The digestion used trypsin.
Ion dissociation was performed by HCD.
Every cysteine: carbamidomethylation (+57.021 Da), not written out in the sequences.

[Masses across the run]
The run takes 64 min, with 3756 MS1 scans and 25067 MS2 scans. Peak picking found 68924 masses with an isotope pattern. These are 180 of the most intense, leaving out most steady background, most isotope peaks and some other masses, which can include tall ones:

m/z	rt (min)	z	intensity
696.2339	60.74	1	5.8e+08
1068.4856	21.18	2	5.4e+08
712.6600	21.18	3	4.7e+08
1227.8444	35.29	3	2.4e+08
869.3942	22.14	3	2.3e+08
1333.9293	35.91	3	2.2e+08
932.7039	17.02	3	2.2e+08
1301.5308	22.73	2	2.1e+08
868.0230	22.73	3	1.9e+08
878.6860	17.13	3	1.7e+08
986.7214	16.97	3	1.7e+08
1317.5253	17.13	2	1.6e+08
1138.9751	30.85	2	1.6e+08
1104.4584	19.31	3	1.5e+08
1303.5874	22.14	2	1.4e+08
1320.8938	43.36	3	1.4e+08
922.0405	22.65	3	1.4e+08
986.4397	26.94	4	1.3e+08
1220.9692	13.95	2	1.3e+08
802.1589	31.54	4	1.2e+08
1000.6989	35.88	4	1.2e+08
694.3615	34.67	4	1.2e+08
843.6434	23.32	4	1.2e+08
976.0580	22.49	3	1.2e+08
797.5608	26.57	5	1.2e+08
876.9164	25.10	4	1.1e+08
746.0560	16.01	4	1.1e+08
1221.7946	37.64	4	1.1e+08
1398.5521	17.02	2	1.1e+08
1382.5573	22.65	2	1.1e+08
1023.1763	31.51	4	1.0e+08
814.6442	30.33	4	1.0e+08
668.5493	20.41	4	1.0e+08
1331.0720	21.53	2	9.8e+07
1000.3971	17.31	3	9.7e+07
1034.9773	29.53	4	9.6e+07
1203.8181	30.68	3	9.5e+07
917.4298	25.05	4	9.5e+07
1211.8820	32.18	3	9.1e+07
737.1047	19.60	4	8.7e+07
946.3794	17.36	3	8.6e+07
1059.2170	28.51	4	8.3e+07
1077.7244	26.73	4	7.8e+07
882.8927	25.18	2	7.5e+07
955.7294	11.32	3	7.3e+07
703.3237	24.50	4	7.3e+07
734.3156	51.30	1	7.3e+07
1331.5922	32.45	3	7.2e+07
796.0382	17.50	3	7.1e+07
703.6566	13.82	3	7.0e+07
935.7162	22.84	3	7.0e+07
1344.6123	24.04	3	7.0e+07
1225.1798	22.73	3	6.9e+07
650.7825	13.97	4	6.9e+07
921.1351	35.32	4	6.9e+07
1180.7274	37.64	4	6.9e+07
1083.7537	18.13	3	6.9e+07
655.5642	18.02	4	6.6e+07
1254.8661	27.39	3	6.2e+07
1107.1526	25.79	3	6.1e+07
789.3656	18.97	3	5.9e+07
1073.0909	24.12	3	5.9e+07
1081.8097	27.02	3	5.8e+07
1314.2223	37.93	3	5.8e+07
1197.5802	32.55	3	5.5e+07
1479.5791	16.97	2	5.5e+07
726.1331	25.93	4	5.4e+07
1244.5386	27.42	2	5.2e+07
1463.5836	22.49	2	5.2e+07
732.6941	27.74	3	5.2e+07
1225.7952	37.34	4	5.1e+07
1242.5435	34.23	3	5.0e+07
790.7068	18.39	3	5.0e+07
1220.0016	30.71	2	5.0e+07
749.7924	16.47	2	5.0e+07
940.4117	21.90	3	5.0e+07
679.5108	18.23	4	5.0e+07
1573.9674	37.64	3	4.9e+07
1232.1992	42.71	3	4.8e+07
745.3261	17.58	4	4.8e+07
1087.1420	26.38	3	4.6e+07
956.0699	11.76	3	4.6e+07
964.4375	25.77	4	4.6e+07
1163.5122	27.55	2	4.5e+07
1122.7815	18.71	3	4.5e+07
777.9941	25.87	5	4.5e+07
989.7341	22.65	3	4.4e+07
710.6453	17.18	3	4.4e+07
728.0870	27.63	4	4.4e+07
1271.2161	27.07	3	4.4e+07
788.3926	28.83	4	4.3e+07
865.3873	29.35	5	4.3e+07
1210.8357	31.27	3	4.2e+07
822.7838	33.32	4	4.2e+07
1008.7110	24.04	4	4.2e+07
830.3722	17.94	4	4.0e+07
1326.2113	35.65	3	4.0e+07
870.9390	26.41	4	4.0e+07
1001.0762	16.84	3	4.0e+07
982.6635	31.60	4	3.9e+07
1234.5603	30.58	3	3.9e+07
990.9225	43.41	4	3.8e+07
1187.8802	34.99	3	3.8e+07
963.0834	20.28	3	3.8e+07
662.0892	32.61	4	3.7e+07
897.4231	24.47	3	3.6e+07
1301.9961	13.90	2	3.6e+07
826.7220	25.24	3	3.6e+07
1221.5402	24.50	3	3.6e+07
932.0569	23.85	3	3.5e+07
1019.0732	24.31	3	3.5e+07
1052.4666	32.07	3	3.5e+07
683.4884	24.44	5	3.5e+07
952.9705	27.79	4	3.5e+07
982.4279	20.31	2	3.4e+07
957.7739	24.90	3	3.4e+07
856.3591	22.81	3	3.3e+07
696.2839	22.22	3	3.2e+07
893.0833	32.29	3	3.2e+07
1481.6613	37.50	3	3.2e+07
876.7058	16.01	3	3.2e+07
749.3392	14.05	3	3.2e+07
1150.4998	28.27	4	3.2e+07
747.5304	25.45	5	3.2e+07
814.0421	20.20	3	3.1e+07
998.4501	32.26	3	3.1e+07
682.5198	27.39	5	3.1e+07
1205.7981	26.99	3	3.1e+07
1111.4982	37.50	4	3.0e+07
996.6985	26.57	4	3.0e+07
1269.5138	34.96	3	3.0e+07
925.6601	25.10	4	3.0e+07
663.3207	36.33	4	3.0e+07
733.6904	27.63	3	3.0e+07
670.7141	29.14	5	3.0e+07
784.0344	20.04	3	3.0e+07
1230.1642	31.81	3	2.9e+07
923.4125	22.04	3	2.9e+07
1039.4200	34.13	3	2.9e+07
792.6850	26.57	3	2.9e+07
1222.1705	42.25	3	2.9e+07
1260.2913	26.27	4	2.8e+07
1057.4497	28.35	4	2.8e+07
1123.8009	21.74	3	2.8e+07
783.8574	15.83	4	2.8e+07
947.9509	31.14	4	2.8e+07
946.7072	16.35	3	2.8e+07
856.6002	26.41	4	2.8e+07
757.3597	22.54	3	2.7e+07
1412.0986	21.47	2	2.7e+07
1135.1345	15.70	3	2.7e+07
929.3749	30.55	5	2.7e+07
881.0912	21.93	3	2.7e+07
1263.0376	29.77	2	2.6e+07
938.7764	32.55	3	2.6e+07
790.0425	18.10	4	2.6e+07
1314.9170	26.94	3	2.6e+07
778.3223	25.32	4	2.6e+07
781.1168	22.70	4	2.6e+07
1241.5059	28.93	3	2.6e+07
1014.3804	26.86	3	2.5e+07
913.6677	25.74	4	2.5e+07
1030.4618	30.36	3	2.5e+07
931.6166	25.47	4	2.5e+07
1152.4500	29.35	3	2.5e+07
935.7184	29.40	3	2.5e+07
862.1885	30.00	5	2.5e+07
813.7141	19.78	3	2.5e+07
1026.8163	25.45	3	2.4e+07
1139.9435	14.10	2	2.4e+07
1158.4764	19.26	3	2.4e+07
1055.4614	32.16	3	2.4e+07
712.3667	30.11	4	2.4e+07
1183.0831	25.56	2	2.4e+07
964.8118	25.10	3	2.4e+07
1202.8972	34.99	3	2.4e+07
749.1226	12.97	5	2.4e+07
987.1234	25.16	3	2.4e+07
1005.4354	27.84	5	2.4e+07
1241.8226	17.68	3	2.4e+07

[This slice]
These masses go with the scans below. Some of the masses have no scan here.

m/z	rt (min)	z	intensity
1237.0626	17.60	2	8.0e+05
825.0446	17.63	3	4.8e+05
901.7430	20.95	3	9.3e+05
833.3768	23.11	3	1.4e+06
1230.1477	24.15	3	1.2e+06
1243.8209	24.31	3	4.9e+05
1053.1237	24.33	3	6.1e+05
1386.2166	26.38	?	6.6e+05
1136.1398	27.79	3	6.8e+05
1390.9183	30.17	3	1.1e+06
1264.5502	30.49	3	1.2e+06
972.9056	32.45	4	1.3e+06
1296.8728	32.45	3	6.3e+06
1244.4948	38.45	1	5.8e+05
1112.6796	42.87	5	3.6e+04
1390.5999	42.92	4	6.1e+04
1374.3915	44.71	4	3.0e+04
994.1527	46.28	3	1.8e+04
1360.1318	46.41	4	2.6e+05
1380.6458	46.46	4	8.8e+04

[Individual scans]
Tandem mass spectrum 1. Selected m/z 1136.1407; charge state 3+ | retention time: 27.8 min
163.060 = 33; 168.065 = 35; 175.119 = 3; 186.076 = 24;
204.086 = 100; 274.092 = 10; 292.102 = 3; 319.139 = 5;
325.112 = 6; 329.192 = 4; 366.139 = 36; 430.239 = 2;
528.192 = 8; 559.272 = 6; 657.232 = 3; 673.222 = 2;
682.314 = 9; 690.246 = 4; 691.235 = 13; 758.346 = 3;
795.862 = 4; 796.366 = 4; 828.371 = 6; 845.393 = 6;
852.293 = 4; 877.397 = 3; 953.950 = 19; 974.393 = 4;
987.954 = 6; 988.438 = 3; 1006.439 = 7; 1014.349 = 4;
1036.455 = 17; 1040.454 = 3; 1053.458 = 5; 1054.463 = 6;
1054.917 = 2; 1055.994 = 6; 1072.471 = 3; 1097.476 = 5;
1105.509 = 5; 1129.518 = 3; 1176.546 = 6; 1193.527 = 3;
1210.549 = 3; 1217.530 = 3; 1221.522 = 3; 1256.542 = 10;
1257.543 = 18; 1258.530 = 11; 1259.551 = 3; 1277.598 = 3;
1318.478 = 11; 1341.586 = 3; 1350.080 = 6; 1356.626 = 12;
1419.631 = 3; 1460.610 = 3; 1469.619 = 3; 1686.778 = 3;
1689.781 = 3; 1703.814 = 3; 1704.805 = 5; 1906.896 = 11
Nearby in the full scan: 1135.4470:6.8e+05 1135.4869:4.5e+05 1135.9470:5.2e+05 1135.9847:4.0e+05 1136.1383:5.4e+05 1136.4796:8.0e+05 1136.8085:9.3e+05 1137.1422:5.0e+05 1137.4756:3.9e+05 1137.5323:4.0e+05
Best candidate: AINQTAVECTWTGPR with an N-glycan of about 1703 Da, composition not settled
Confidence: 90%
What each peak is: 168.065: ox HexNAc-2H2O; 175.119: y(1); 186.076: ox HexNAc-H2O; 204.086: ox HexNAc; 329.192: y(3); 366.139: ox HexHexNAc; 430.239: y(4); 528.192: ox Hex2HexNAc; 877.397: y(7); 953.950: Y1 2+; 988.438: y(8)-H2O; 1006.439: y(8); 1105.509: y(9); 1176.546: y(10); 1277.598: y(11); 1703.814: Y0; 1704.805: Y0 iso1; 1906.896: Y1

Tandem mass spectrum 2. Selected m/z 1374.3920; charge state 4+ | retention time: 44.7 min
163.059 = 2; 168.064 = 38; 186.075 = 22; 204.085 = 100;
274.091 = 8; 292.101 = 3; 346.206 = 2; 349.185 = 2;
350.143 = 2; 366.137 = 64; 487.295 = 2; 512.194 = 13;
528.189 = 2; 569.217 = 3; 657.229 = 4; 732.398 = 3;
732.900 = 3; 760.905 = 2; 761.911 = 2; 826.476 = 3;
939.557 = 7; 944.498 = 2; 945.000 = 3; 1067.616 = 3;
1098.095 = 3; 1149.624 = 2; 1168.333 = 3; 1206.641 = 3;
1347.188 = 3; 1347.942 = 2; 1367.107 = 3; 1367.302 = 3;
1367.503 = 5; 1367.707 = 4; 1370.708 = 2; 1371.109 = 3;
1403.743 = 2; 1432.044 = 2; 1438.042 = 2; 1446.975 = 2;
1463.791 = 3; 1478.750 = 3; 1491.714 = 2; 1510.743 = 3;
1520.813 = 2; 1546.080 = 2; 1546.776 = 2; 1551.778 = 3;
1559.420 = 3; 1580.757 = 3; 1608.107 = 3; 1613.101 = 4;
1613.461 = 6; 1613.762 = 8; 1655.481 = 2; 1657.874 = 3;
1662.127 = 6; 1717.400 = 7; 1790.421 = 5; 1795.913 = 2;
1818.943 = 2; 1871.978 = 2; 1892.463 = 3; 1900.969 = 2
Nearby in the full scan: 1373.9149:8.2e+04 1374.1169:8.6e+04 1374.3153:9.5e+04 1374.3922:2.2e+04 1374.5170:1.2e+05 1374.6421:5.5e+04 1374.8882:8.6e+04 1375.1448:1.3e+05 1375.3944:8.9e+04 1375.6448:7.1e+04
Best candidate: not identified

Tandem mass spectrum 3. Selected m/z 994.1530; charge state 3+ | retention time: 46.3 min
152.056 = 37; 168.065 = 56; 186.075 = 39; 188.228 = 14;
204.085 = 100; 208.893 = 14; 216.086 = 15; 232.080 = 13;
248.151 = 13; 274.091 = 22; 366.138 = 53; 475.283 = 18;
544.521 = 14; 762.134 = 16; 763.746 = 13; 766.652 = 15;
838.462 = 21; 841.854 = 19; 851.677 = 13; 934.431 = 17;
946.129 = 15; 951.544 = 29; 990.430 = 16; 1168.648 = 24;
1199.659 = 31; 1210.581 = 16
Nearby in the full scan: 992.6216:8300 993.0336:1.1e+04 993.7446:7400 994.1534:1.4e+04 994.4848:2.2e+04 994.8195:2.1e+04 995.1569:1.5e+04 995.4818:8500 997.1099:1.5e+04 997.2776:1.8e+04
Best candidate: [-17.0265]-QELEQHSVDTASTSDAVTFITYVQSLK
Confidence: 60%
Also possible: something unlisted - 40%
What each peak is: 475.283: y(4); 838.462: y(7); 841.854: b(16) 2+; 951.544: y(8); 1199.659: y(10)

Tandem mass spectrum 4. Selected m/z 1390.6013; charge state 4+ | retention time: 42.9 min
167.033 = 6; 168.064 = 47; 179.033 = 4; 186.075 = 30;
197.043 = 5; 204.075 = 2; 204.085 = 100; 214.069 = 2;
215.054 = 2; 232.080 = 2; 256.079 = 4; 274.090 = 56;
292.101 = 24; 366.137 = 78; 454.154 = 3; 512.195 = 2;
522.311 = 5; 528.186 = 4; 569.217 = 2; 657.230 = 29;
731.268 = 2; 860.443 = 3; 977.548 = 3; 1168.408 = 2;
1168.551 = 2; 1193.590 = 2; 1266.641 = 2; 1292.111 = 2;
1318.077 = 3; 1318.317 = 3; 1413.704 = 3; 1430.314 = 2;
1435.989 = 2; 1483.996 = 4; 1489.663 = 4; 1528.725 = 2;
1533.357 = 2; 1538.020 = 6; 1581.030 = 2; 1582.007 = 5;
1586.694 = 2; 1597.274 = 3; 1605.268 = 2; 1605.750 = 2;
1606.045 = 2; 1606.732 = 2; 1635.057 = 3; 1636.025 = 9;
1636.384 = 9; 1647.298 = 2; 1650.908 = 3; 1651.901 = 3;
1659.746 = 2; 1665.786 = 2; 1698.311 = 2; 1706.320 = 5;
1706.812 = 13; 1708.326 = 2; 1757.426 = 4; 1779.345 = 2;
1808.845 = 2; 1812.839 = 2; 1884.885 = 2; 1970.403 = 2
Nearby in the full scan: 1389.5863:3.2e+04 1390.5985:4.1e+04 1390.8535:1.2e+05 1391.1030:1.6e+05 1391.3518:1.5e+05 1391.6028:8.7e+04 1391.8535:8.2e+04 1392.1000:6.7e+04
Best candidate: IN[+2350.8304]GTQICPNDLVAFHDFSSDLENVPHLR
Confidence: 90%
What each peak is: 168.064: ox HexNAc-2H2O; 186.075: ox HexNAc-H2O; 204.085: ox HexNAc; 274.090: ox NeuAc-H2O; 292.101: ox NeuAc; 366.137: ox HexHexNAc; 512.195: ox HexHexNAcFuc; 522.311: y(4); 528.186: ox Hex2HexNAc; 657.230: ox HexHexNAcNeuAc; 977.548: y(8); 1266.641: y(11); 1413.704: y(12); 1528.725: y(13); 1665.786: y(14); 1706.320: Y1 2+; 1706.812: Y1 2+ iso1; 1779.345: Y1+Fuc 2+; 1812.839: y(15)

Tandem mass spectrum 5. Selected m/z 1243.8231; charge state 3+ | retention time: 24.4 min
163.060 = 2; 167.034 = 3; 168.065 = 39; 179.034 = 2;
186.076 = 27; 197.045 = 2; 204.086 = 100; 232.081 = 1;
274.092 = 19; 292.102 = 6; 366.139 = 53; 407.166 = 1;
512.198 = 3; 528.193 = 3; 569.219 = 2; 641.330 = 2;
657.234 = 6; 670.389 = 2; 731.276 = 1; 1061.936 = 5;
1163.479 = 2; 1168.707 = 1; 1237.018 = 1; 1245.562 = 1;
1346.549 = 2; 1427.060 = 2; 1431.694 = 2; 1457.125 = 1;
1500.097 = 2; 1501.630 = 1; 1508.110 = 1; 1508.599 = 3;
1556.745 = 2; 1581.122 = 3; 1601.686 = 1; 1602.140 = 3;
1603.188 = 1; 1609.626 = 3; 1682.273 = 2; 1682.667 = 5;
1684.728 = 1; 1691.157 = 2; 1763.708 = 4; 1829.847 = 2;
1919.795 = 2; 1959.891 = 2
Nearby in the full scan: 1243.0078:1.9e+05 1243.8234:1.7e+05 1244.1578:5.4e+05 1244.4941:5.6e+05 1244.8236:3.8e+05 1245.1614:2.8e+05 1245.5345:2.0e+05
Best candidate: none found

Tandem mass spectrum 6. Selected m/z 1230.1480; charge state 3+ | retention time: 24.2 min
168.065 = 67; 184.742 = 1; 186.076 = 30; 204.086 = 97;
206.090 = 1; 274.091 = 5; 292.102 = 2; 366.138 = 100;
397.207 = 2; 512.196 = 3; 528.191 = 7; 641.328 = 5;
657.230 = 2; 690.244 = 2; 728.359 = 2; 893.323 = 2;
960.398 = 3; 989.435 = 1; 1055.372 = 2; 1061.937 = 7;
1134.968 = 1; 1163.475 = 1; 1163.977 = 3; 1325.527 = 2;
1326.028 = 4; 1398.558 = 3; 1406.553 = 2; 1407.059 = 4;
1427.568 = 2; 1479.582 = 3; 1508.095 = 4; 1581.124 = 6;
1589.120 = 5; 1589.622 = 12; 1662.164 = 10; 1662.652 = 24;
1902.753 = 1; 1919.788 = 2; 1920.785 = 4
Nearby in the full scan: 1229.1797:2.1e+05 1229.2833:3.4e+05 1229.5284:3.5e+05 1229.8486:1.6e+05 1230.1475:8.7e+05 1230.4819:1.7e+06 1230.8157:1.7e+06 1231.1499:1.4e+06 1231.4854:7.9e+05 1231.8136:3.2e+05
Best candidate: NPCTSEQNCTSPFSYK plus an N-glycan near 1769 Da; its composition is open
Confidence: 90%
What each peak is: 168.065: ox HexNAc-2H2O; 186.076: ox HexNAc-H2O; 204.086: ox HexNAc; 366.138: ox HexHexNAc; 397.207: y(3); 512.196: ox HexHexNAcFuc; 528.191: ox Hex2HexNAc; 641.328: y(5); 728.359: y(6); 960.398: Y0 2+; 989.435: y(8); 1061.937: Y1 2+; 1134.968: Y1+Fuc 2+; 1163.475: Y2 2+; 1163.977: Y2 2+ iso1; 1325.527: Y4 2+; 1326.028: Y4 2+ iso1; 1406.553: Y5 2+; 1407.059: Y5 2+ iso1; 1919.788: Y0; 1920.785: Y0 iso1

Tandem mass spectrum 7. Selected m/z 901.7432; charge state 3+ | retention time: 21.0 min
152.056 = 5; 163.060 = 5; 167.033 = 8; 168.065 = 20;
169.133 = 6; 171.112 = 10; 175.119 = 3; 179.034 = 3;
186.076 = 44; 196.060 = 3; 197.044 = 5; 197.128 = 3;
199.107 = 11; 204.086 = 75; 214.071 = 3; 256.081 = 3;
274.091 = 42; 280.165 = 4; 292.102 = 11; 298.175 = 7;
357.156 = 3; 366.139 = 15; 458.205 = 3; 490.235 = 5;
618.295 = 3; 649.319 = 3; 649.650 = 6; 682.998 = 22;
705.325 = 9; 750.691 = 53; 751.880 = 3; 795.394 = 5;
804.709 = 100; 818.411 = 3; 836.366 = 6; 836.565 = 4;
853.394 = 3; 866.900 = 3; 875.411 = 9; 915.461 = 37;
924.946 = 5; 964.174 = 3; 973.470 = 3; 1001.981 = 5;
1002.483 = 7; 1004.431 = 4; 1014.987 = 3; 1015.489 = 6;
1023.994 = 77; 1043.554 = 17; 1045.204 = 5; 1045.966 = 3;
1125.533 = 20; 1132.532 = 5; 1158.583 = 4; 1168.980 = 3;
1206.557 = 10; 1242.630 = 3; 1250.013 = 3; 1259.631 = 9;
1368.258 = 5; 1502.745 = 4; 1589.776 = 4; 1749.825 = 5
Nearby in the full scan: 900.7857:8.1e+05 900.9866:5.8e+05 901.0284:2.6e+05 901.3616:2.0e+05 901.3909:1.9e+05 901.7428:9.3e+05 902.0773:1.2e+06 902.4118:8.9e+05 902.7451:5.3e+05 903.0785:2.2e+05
Best candidate: TPVCSGSVTDKPLSQGNSGR, carrying O-linked sugar of composition HexNAc1Hex1NeuAc1 (+656.228 Da) at an undetermined site
Confidence: 90%
What each peak is: 168.065: ox HexNAc-2H2O; 169.133: int PV-CO; 171.112: a(2); 175.119: y(1); 186.076: ox HexNAc-H2O; 197.128: int PV; 199.107: b(2); 204.086: ox HexNAc; 274.091: ox NeuAc-H2O; 280.165: b(3)-H2O; 292.102: ox NeuAc; 298.175: b(3); 357.156: int PVC; 366.139: ox HexHexNAc; 458.205: b(4); 490.235: y(5); 618.295: y(6); 649.319: y(19) 3+; 649.650: y(19) 3+ iso1; 682.998: Y0 3+; 705.325: y(7); 750.691: Y1 3+; 751.880: y(15) 2+; 795.394: y(16) 2+; 818.411: y(8); 866.900: y(17)-NH3 2+; 875.411: y(17) 2+; 915.461: y(9); 924.946: y(18) 2+; 973.470: y(19) 2+; 1004.431: b(10); 1023.994: Y0 2+; 1043.554: y(10); 1125.533: Y1 2+; 1132.532: b(11); 1158.583: y(11); 1259.631: y(12); 1502.745: y(15); 1589.776: y(16); 1749.825: y(17)

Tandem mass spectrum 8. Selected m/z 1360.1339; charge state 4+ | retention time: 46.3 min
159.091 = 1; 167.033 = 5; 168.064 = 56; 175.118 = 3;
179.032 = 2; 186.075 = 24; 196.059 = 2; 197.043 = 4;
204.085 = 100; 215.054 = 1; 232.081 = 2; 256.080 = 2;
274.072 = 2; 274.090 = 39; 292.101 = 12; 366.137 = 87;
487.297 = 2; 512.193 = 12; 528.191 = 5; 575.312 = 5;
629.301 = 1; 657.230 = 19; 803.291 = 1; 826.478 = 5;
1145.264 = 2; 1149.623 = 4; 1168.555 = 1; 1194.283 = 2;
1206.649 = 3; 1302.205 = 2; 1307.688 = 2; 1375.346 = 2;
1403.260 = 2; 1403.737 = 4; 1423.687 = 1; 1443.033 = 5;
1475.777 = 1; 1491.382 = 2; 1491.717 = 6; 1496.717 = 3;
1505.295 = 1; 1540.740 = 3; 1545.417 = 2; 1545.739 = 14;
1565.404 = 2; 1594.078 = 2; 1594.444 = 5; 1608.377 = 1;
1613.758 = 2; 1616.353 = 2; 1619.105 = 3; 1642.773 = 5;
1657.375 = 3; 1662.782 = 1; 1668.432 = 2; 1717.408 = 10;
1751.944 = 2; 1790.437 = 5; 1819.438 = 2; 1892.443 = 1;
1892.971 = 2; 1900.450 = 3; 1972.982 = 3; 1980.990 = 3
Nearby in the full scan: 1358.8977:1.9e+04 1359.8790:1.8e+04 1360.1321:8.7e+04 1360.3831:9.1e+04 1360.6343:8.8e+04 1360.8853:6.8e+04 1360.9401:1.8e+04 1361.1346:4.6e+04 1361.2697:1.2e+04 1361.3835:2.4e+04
Best candidate: TAGWNVPIGTLRPFLNWTGPPEPIEAAVAR, glycosylated (about 2206 Da of glycan, composition uncertain), taking the precursor as the M+1 isotope peak
Confidence: 90%
What each peak is: 159.091: immonium W; 168.064: ox HexNAc-2H2O; 175.118: y(1); 186.075: ox HexNAc-H2O; 204.085: ox HexNAc; 274.090: ox NeuAc-H2O; 292.101: ox NeuAc; 366.137: ox HexHexNAc; 487.297: y(5); 512.193: ox HexHexNAcFuc; 528.191: ox Hex2HexNAc; 575.312: y(11) 2+; 629.301: b(6); 657.230: ox HexHexNAcNeuAc; 826.478: y(8); 1145.264: Y1 3+; 1149.623: y(11); 1206.649: y(12); 1307.688: y(13); 1717.408: Y1 2+; 1790.437: Y1+Fuc 2+; 1980.990: Y4 2+

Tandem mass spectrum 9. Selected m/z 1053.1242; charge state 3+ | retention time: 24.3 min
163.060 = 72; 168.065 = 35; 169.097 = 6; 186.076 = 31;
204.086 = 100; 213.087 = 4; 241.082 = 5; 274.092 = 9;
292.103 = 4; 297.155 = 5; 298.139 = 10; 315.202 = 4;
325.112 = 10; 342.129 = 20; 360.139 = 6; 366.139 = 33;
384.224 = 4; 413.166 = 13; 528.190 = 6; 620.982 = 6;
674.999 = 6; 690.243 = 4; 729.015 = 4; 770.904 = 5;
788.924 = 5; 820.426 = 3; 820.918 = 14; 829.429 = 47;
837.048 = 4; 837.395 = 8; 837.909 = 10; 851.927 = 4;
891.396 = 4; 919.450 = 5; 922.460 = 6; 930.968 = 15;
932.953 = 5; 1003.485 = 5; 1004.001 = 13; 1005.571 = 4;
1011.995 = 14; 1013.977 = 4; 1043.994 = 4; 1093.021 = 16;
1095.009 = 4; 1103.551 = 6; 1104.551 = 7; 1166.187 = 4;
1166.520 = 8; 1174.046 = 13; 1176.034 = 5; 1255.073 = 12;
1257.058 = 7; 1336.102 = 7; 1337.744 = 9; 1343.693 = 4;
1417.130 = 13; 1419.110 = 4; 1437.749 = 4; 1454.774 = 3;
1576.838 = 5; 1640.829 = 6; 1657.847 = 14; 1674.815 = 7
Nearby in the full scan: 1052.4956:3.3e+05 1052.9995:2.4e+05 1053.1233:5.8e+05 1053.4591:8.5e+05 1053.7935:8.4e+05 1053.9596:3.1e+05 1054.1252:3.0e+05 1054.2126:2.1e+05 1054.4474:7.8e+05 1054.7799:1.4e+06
Best candidate: unidentified

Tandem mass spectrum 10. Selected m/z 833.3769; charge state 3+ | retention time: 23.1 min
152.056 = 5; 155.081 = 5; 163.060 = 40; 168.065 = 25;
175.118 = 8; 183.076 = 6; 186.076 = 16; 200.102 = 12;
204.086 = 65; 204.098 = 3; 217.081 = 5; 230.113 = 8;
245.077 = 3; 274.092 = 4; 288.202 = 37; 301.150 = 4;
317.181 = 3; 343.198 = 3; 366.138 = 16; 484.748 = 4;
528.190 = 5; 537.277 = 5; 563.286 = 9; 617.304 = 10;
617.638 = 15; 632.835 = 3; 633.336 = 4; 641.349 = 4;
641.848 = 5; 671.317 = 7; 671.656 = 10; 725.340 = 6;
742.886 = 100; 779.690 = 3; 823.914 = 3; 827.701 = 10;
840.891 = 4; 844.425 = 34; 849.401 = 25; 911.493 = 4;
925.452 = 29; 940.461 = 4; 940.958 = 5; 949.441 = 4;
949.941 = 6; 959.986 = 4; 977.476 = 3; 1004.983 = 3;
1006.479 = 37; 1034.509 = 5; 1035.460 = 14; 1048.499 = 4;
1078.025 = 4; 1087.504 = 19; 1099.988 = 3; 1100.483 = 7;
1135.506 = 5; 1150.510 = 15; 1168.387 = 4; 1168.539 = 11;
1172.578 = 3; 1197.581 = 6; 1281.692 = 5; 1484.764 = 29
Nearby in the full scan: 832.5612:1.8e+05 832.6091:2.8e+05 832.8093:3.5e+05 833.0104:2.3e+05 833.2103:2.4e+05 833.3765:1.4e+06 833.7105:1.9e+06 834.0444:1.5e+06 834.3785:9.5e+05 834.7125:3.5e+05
Best candidate: ITVHGN[+1216.4229]GSLDIR
Confidence: 90%
What each peak is: 168.065: ox HexNAc-2H2O; 175.118: y(1); 186.076: ox HexNAc-H2O; 204.086: ox HexNAc; 288.202: y(2); 366.138: ox HexHexNAc; 484.748: y(9) 2+; 528.190: ox Hex2HexNAc; 563.286: Y2 3+; 617.304: Y3 3+; 617.638: Y3 3+ iso1; 641.349: Y0 2+; 641.848: Y0 2+ iso1; 671.317: Y4 3+; 671.656: Y4 3+ iso1; 725.340: Y5 3+; 742.886: Y1 2+; 844.425: Y2 2+; 925.452: Y3 2+; 977.476: b(10)-NH3; 1006.479: Y4 2+; 1087.504: Y5 2+; 1281.692: Y0; 1484.764: Y1

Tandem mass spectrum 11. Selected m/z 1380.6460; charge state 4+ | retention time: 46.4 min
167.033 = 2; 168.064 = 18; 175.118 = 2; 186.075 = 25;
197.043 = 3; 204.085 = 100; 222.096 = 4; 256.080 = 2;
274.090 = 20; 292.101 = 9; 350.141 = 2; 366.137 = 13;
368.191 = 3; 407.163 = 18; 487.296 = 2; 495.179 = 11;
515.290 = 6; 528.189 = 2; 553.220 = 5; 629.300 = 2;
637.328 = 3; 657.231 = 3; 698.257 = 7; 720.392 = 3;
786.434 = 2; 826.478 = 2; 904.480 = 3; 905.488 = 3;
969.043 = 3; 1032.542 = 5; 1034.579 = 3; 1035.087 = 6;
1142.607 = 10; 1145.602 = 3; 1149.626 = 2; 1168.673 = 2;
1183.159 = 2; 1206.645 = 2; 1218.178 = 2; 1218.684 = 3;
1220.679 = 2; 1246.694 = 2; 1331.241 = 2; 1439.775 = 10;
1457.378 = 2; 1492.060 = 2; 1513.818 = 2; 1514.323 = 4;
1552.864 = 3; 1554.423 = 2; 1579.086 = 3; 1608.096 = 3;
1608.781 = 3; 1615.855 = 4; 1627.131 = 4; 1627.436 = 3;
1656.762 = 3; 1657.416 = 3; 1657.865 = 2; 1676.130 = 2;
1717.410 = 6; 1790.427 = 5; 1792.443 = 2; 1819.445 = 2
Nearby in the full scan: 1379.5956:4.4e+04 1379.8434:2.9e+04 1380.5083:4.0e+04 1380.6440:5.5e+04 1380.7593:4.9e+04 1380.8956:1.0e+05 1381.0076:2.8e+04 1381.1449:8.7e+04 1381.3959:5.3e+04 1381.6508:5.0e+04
Best candidate: TAGWNVPIGTLRPFLNWTGPPEPIEAAVAR, glycosylated (about 2288 Da of glycan, composition uncertain), taking the precursor as the M+1 isotope peak
Confidence: 90%
What each peak is: 168.064: ox HexNAc-2H2O; 175.118: y(1); 186.075: ox HexNAc-H2O; 204.085: ox HexNAc; 274.090: ox NeuAc-H2O; 292.101: ox NeuAc; 366.137: ox HexHexNAc; 487.296: y(5); 528.189: ox Hex2HexNAc; 629.300: b(6); 657.231: ox HexHexNAcNeuAc; 826.478: y(8); 1032.542: b(19)-H2O 2+; 1149.626: y(11); 1206.645: y(12); 1615.855: Y0 2+; 1717.410: Y1 2+; 1790.427: Y1+Fuc 2+

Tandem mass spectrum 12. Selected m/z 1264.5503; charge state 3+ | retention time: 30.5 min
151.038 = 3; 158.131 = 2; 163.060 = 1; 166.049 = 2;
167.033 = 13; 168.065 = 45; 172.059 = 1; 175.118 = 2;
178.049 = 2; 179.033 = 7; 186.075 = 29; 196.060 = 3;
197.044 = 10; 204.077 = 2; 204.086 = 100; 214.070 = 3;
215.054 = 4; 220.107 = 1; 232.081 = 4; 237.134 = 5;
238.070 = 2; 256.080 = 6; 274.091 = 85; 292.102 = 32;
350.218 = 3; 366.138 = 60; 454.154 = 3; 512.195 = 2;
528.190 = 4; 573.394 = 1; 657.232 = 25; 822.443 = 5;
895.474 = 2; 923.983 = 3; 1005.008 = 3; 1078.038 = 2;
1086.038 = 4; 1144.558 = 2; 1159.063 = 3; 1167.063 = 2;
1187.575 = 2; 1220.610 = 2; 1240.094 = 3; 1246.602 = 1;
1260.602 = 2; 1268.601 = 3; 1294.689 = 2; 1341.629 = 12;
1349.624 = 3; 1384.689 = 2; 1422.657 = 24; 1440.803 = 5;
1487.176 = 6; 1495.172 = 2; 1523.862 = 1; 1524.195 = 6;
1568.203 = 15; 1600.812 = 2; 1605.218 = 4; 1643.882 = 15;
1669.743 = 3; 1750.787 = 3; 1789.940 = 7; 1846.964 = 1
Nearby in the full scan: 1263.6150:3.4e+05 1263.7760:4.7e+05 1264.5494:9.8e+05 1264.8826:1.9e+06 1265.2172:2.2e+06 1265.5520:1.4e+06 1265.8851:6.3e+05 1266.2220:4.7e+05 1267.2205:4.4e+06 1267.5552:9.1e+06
Best candidate: VHIN[+2350.8304]TTSDSILLK
Confidence: 90%
What each peak is: 168.065: ox HexNAc-2H2O; 186.075: ox HexNAc-H2O; 204.086: ox HexNAc; 237.134: b(2); 274.091: ox NeuAc-H2O; 292.102: ox NeuAc; 350.218: b(3); 366.138: ox HexHexNAc; 512.195: ox HexHexNAcFuc; 528.190: ox Hex2HexNAc; 573.394: y(5); 657.232: ox HexHexNAcNeuAc; 822.443: Y1 2+; 895.474: Y1+Fuc 2+; 923.983: Y2 2+; 1005.008: Y3 2+; 1086.038: Y4 2+; 1167.063: Y5 2+; 1294.689: b(12); 1440.803: Y0; 1643.882: Y1; 1789.940: Y1+Fuc; 1846.964: Y2

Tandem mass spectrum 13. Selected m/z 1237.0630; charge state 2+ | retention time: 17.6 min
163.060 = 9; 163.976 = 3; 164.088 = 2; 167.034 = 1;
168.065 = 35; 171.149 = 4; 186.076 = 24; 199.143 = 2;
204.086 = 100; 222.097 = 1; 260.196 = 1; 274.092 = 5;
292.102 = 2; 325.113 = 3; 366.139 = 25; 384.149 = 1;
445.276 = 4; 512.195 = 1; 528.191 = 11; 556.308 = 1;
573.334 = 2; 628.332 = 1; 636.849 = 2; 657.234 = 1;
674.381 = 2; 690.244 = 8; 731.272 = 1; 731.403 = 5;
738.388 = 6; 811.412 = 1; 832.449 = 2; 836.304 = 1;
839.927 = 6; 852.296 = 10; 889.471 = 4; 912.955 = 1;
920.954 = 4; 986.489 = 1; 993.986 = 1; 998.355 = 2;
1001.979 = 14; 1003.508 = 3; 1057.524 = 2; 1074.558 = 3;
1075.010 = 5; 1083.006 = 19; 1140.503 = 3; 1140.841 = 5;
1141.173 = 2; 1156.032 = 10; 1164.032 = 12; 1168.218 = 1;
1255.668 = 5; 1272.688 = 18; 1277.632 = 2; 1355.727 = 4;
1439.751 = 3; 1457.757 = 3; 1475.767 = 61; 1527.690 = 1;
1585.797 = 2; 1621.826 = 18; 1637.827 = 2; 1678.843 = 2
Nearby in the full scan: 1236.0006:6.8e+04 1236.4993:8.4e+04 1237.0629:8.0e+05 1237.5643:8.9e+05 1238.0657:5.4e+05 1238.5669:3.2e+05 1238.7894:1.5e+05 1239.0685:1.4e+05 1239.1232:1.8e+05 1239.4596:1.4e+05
Best candidate: VVANGTGTQGQLK, glycosylated (about 1200 Da of glycan, composition uncertain)
Confidence: 90%
What each peak is: 168.065: ox HexNAc-2H2O; 171.149: a(2); 186.076: ox HexNAc-H2O; 199.143: b(2); 204.086: ox HexNAc; 260.196: y(2); 366.139: ox HexHexNAc; 445.276: y(4); 512.195: ox HexHexNAcFuc; 528.191: ox Hex2HexNAc; 556.308: y(5)-NH3; 573.334: y(5); 636.849: Y0 2+; 674.381: y(6); 731.403: y(7); 738.388: Y1 2+; 811.412: Y1+Fuc 2+; 832.449: y(8); 839.927: Y2 2+; 889.471: y(9); 912.955: Y2+Fuc 2+; 920.954: Y3 2+; 986.489: y(10)-NH3; 1001.979: Y4 2+; 1003.508: y(10); 1057.524: y(11)-NH3; 1074.558: y(11); 1083.006: Y5 2+; 1272.688: Y0; 1475.767: Y1; 1621.826: Y1+Fuc; 1678.843: Y2

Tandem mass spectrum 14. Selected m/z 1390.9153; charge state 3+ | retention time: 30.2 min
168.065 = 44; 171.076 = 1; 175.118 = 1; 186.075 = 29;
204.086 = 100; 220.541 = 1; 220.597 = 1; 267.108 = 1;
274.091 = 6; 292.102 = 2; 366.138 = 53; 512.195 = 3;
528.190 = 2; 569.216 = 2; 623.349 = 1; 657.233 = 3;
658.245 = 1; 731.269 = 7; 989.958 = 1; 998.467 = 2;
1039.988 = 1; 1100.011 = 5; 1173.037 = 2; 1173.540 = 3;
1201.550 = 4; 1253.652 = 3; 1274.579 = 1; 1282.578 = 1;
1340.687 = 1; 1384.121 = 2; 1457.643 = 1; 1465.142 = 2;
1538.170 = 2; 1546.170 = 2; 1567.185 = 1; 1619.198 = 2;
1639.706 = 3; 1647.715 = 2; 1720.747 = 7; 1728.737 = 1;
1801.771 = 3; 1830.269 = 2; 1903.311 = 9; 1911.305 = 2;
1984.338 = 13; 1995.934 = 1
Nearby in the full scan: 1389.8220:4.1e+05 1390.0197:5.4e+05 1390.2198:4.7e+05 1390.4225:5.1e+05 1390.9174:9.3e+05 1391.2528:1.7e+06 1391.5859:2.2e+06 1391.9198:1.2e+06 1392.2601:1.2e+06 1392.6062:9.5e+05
Best candidate: HENTSSSPIQYEFSLTR, glycosylated (about 2175 Da of glycan, composition uncertain)
Confidence: 90%
What each peak is: 168.065: ox HexNAc-2H2O; 175.118: y(1); 186.075: ox HexNAc-H2O; 204.086: ox HexNAc; 267.108: b(2); 366.138: ox HexHexNAc; 512.195: ox HexHexNAcFuc; 528.190: ox Hex2HexNAc; 623.349: y(5); 998.467: Y0 2+; 1100.011: Y1 2+; 1173.037: Y1+Fuc 2+; 1173.540: Y1+Fuc 2+ iso1; 1201.550: Y2 2+; 1253.652: y(10); 1274.579: Y2+Fuc 2+; 1282.578: Y3 2+; 1340.687: y(11); 1995.934: Y0

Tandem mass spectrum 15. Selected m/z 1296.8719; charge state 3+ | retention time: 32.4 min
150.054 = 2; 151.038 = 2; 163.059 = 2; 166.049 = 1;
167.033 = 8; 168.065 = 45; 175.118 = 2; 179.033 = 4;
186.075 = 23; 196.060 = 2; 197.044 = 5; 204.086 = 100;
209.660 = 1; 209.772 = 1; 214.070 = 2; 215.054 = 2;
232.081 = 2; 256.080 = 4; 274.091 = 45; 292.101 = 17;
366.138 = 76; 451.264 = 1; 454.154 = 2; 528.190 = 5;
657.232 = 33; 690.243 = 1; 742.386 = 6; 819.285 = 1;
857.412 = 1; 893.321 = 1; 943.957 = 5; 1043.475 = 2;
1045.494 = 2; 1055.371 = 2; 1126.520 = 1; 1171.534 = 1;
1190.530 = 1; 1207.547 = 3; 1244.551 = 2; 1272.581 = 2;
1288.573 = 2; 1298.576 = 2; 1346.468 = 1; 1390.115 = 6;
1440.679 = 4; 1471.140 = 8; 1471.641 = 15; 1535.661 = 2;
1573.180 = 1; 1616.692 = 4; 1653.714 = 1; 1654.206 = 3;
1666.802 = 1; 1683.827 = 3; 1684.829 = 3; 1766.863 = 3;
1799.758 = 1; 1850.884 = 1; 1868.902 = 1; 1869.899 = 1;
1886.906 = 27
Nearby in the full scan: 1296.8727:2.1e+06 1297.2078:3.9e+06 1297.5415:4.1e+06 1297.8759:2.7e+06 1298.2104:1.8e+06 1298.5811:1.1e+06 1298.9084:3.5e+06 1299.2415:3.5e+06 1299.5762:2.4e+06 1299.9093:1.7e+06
Best candidate: LAN[+2204.7724]LTQGEDQYYLR
Confidence: 90%
What each peak is: 168.065: ox HexNAc-2H2O; 175.118: y(1); 186.075: ox HexNAc-H2O; 204.086: ox HexNAc; 274.091: ox NeuAc-H2O; 292.101: ox NeuAc; 366.138: ox HexHexNAc; 451.264: y(3); 528.190: ox Hex2HexNAc; 657.232: ox HexHexNAcNeuAc; 742.386: y(5); 857.412: y(6); 943.957: Y1 2+; 1043.475: y(8); 1045.494: Y2 2+; 1126.520: Y3 2+; 1171.534: y(9); 1207.547: Y4 2+; 1272.581: y(10); 1288.573: Y5 2+; 1683.827: Y0; 1684.829: Y0 iso1; 1886.906: Y1

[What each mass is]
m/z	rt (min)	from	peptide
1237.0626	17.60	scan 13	VVANGTGTQGQLK plus an N-glycan near 1200 Da; its composition is open
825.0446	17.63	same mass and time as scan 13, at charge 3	VVANGTGTQGQLK plus an N-glycan near 1200 Da; its composition is open
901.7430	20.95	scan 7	TPVCSGSVTDKPLSQGNSGR and O-linked sugar of composition HexNAc1Hex1NeuAc1 (+656.228 Da), position not fixed by the fragments
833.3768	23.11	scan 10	ITVHGN[+1216.4229]GSLDIR
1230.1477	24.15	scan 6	NPCTSEQNCTSPFSYK plus an N-glycan near 1769 Da; its composition is open
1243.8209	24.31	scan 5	not assigned
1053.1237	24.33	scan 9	not assigned
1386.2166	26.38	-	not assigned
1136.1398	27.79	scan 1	AINQTAVECTWTGPR carrying about 1703 Da of N-glycan of unsettled composition
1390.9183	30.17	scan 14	HENTSSSPIQYEFSLTR carrying about 2175 Da of N-glycan of unsettled composition
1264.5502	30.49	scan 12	VHIN[+2350.8304]TTSDSILLK
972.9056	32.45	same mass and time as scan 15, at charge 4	LAN[+2204.7724]LTQGEDQYYLR
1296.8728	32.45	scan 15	LAN[+2204.7724]LTQGEDQYYLR
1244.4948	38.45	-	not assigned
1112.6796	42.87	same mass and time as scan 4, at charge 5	IN[+2350.8304]GTQICPNDLVAFHDFSSDLENVPHLR
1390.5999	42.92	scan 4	IN[+2350.8304]GTQICPNDLVAFHDFSSDLENVPHLR
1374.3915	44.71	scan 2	not assigned
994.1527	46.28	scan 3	[-17.0265]-QELEQHSVDTASTSDAVTFITYVQSLK (uncertain)
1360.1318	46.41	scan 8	TAGWNVPIGTLRPFLNWTGPPEPIEAAVAR carrying about 2206 Da of N-glycan of unsettled composition, taking the precursor as the M+1 isotope peak
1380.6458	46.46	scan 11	TAGWNVPIGTLRPFLNWTGPPEPIEAAVAR carrying about 2288 Da of N-glycan of unsettled composition, taking the precursor as the M+1 isotope peak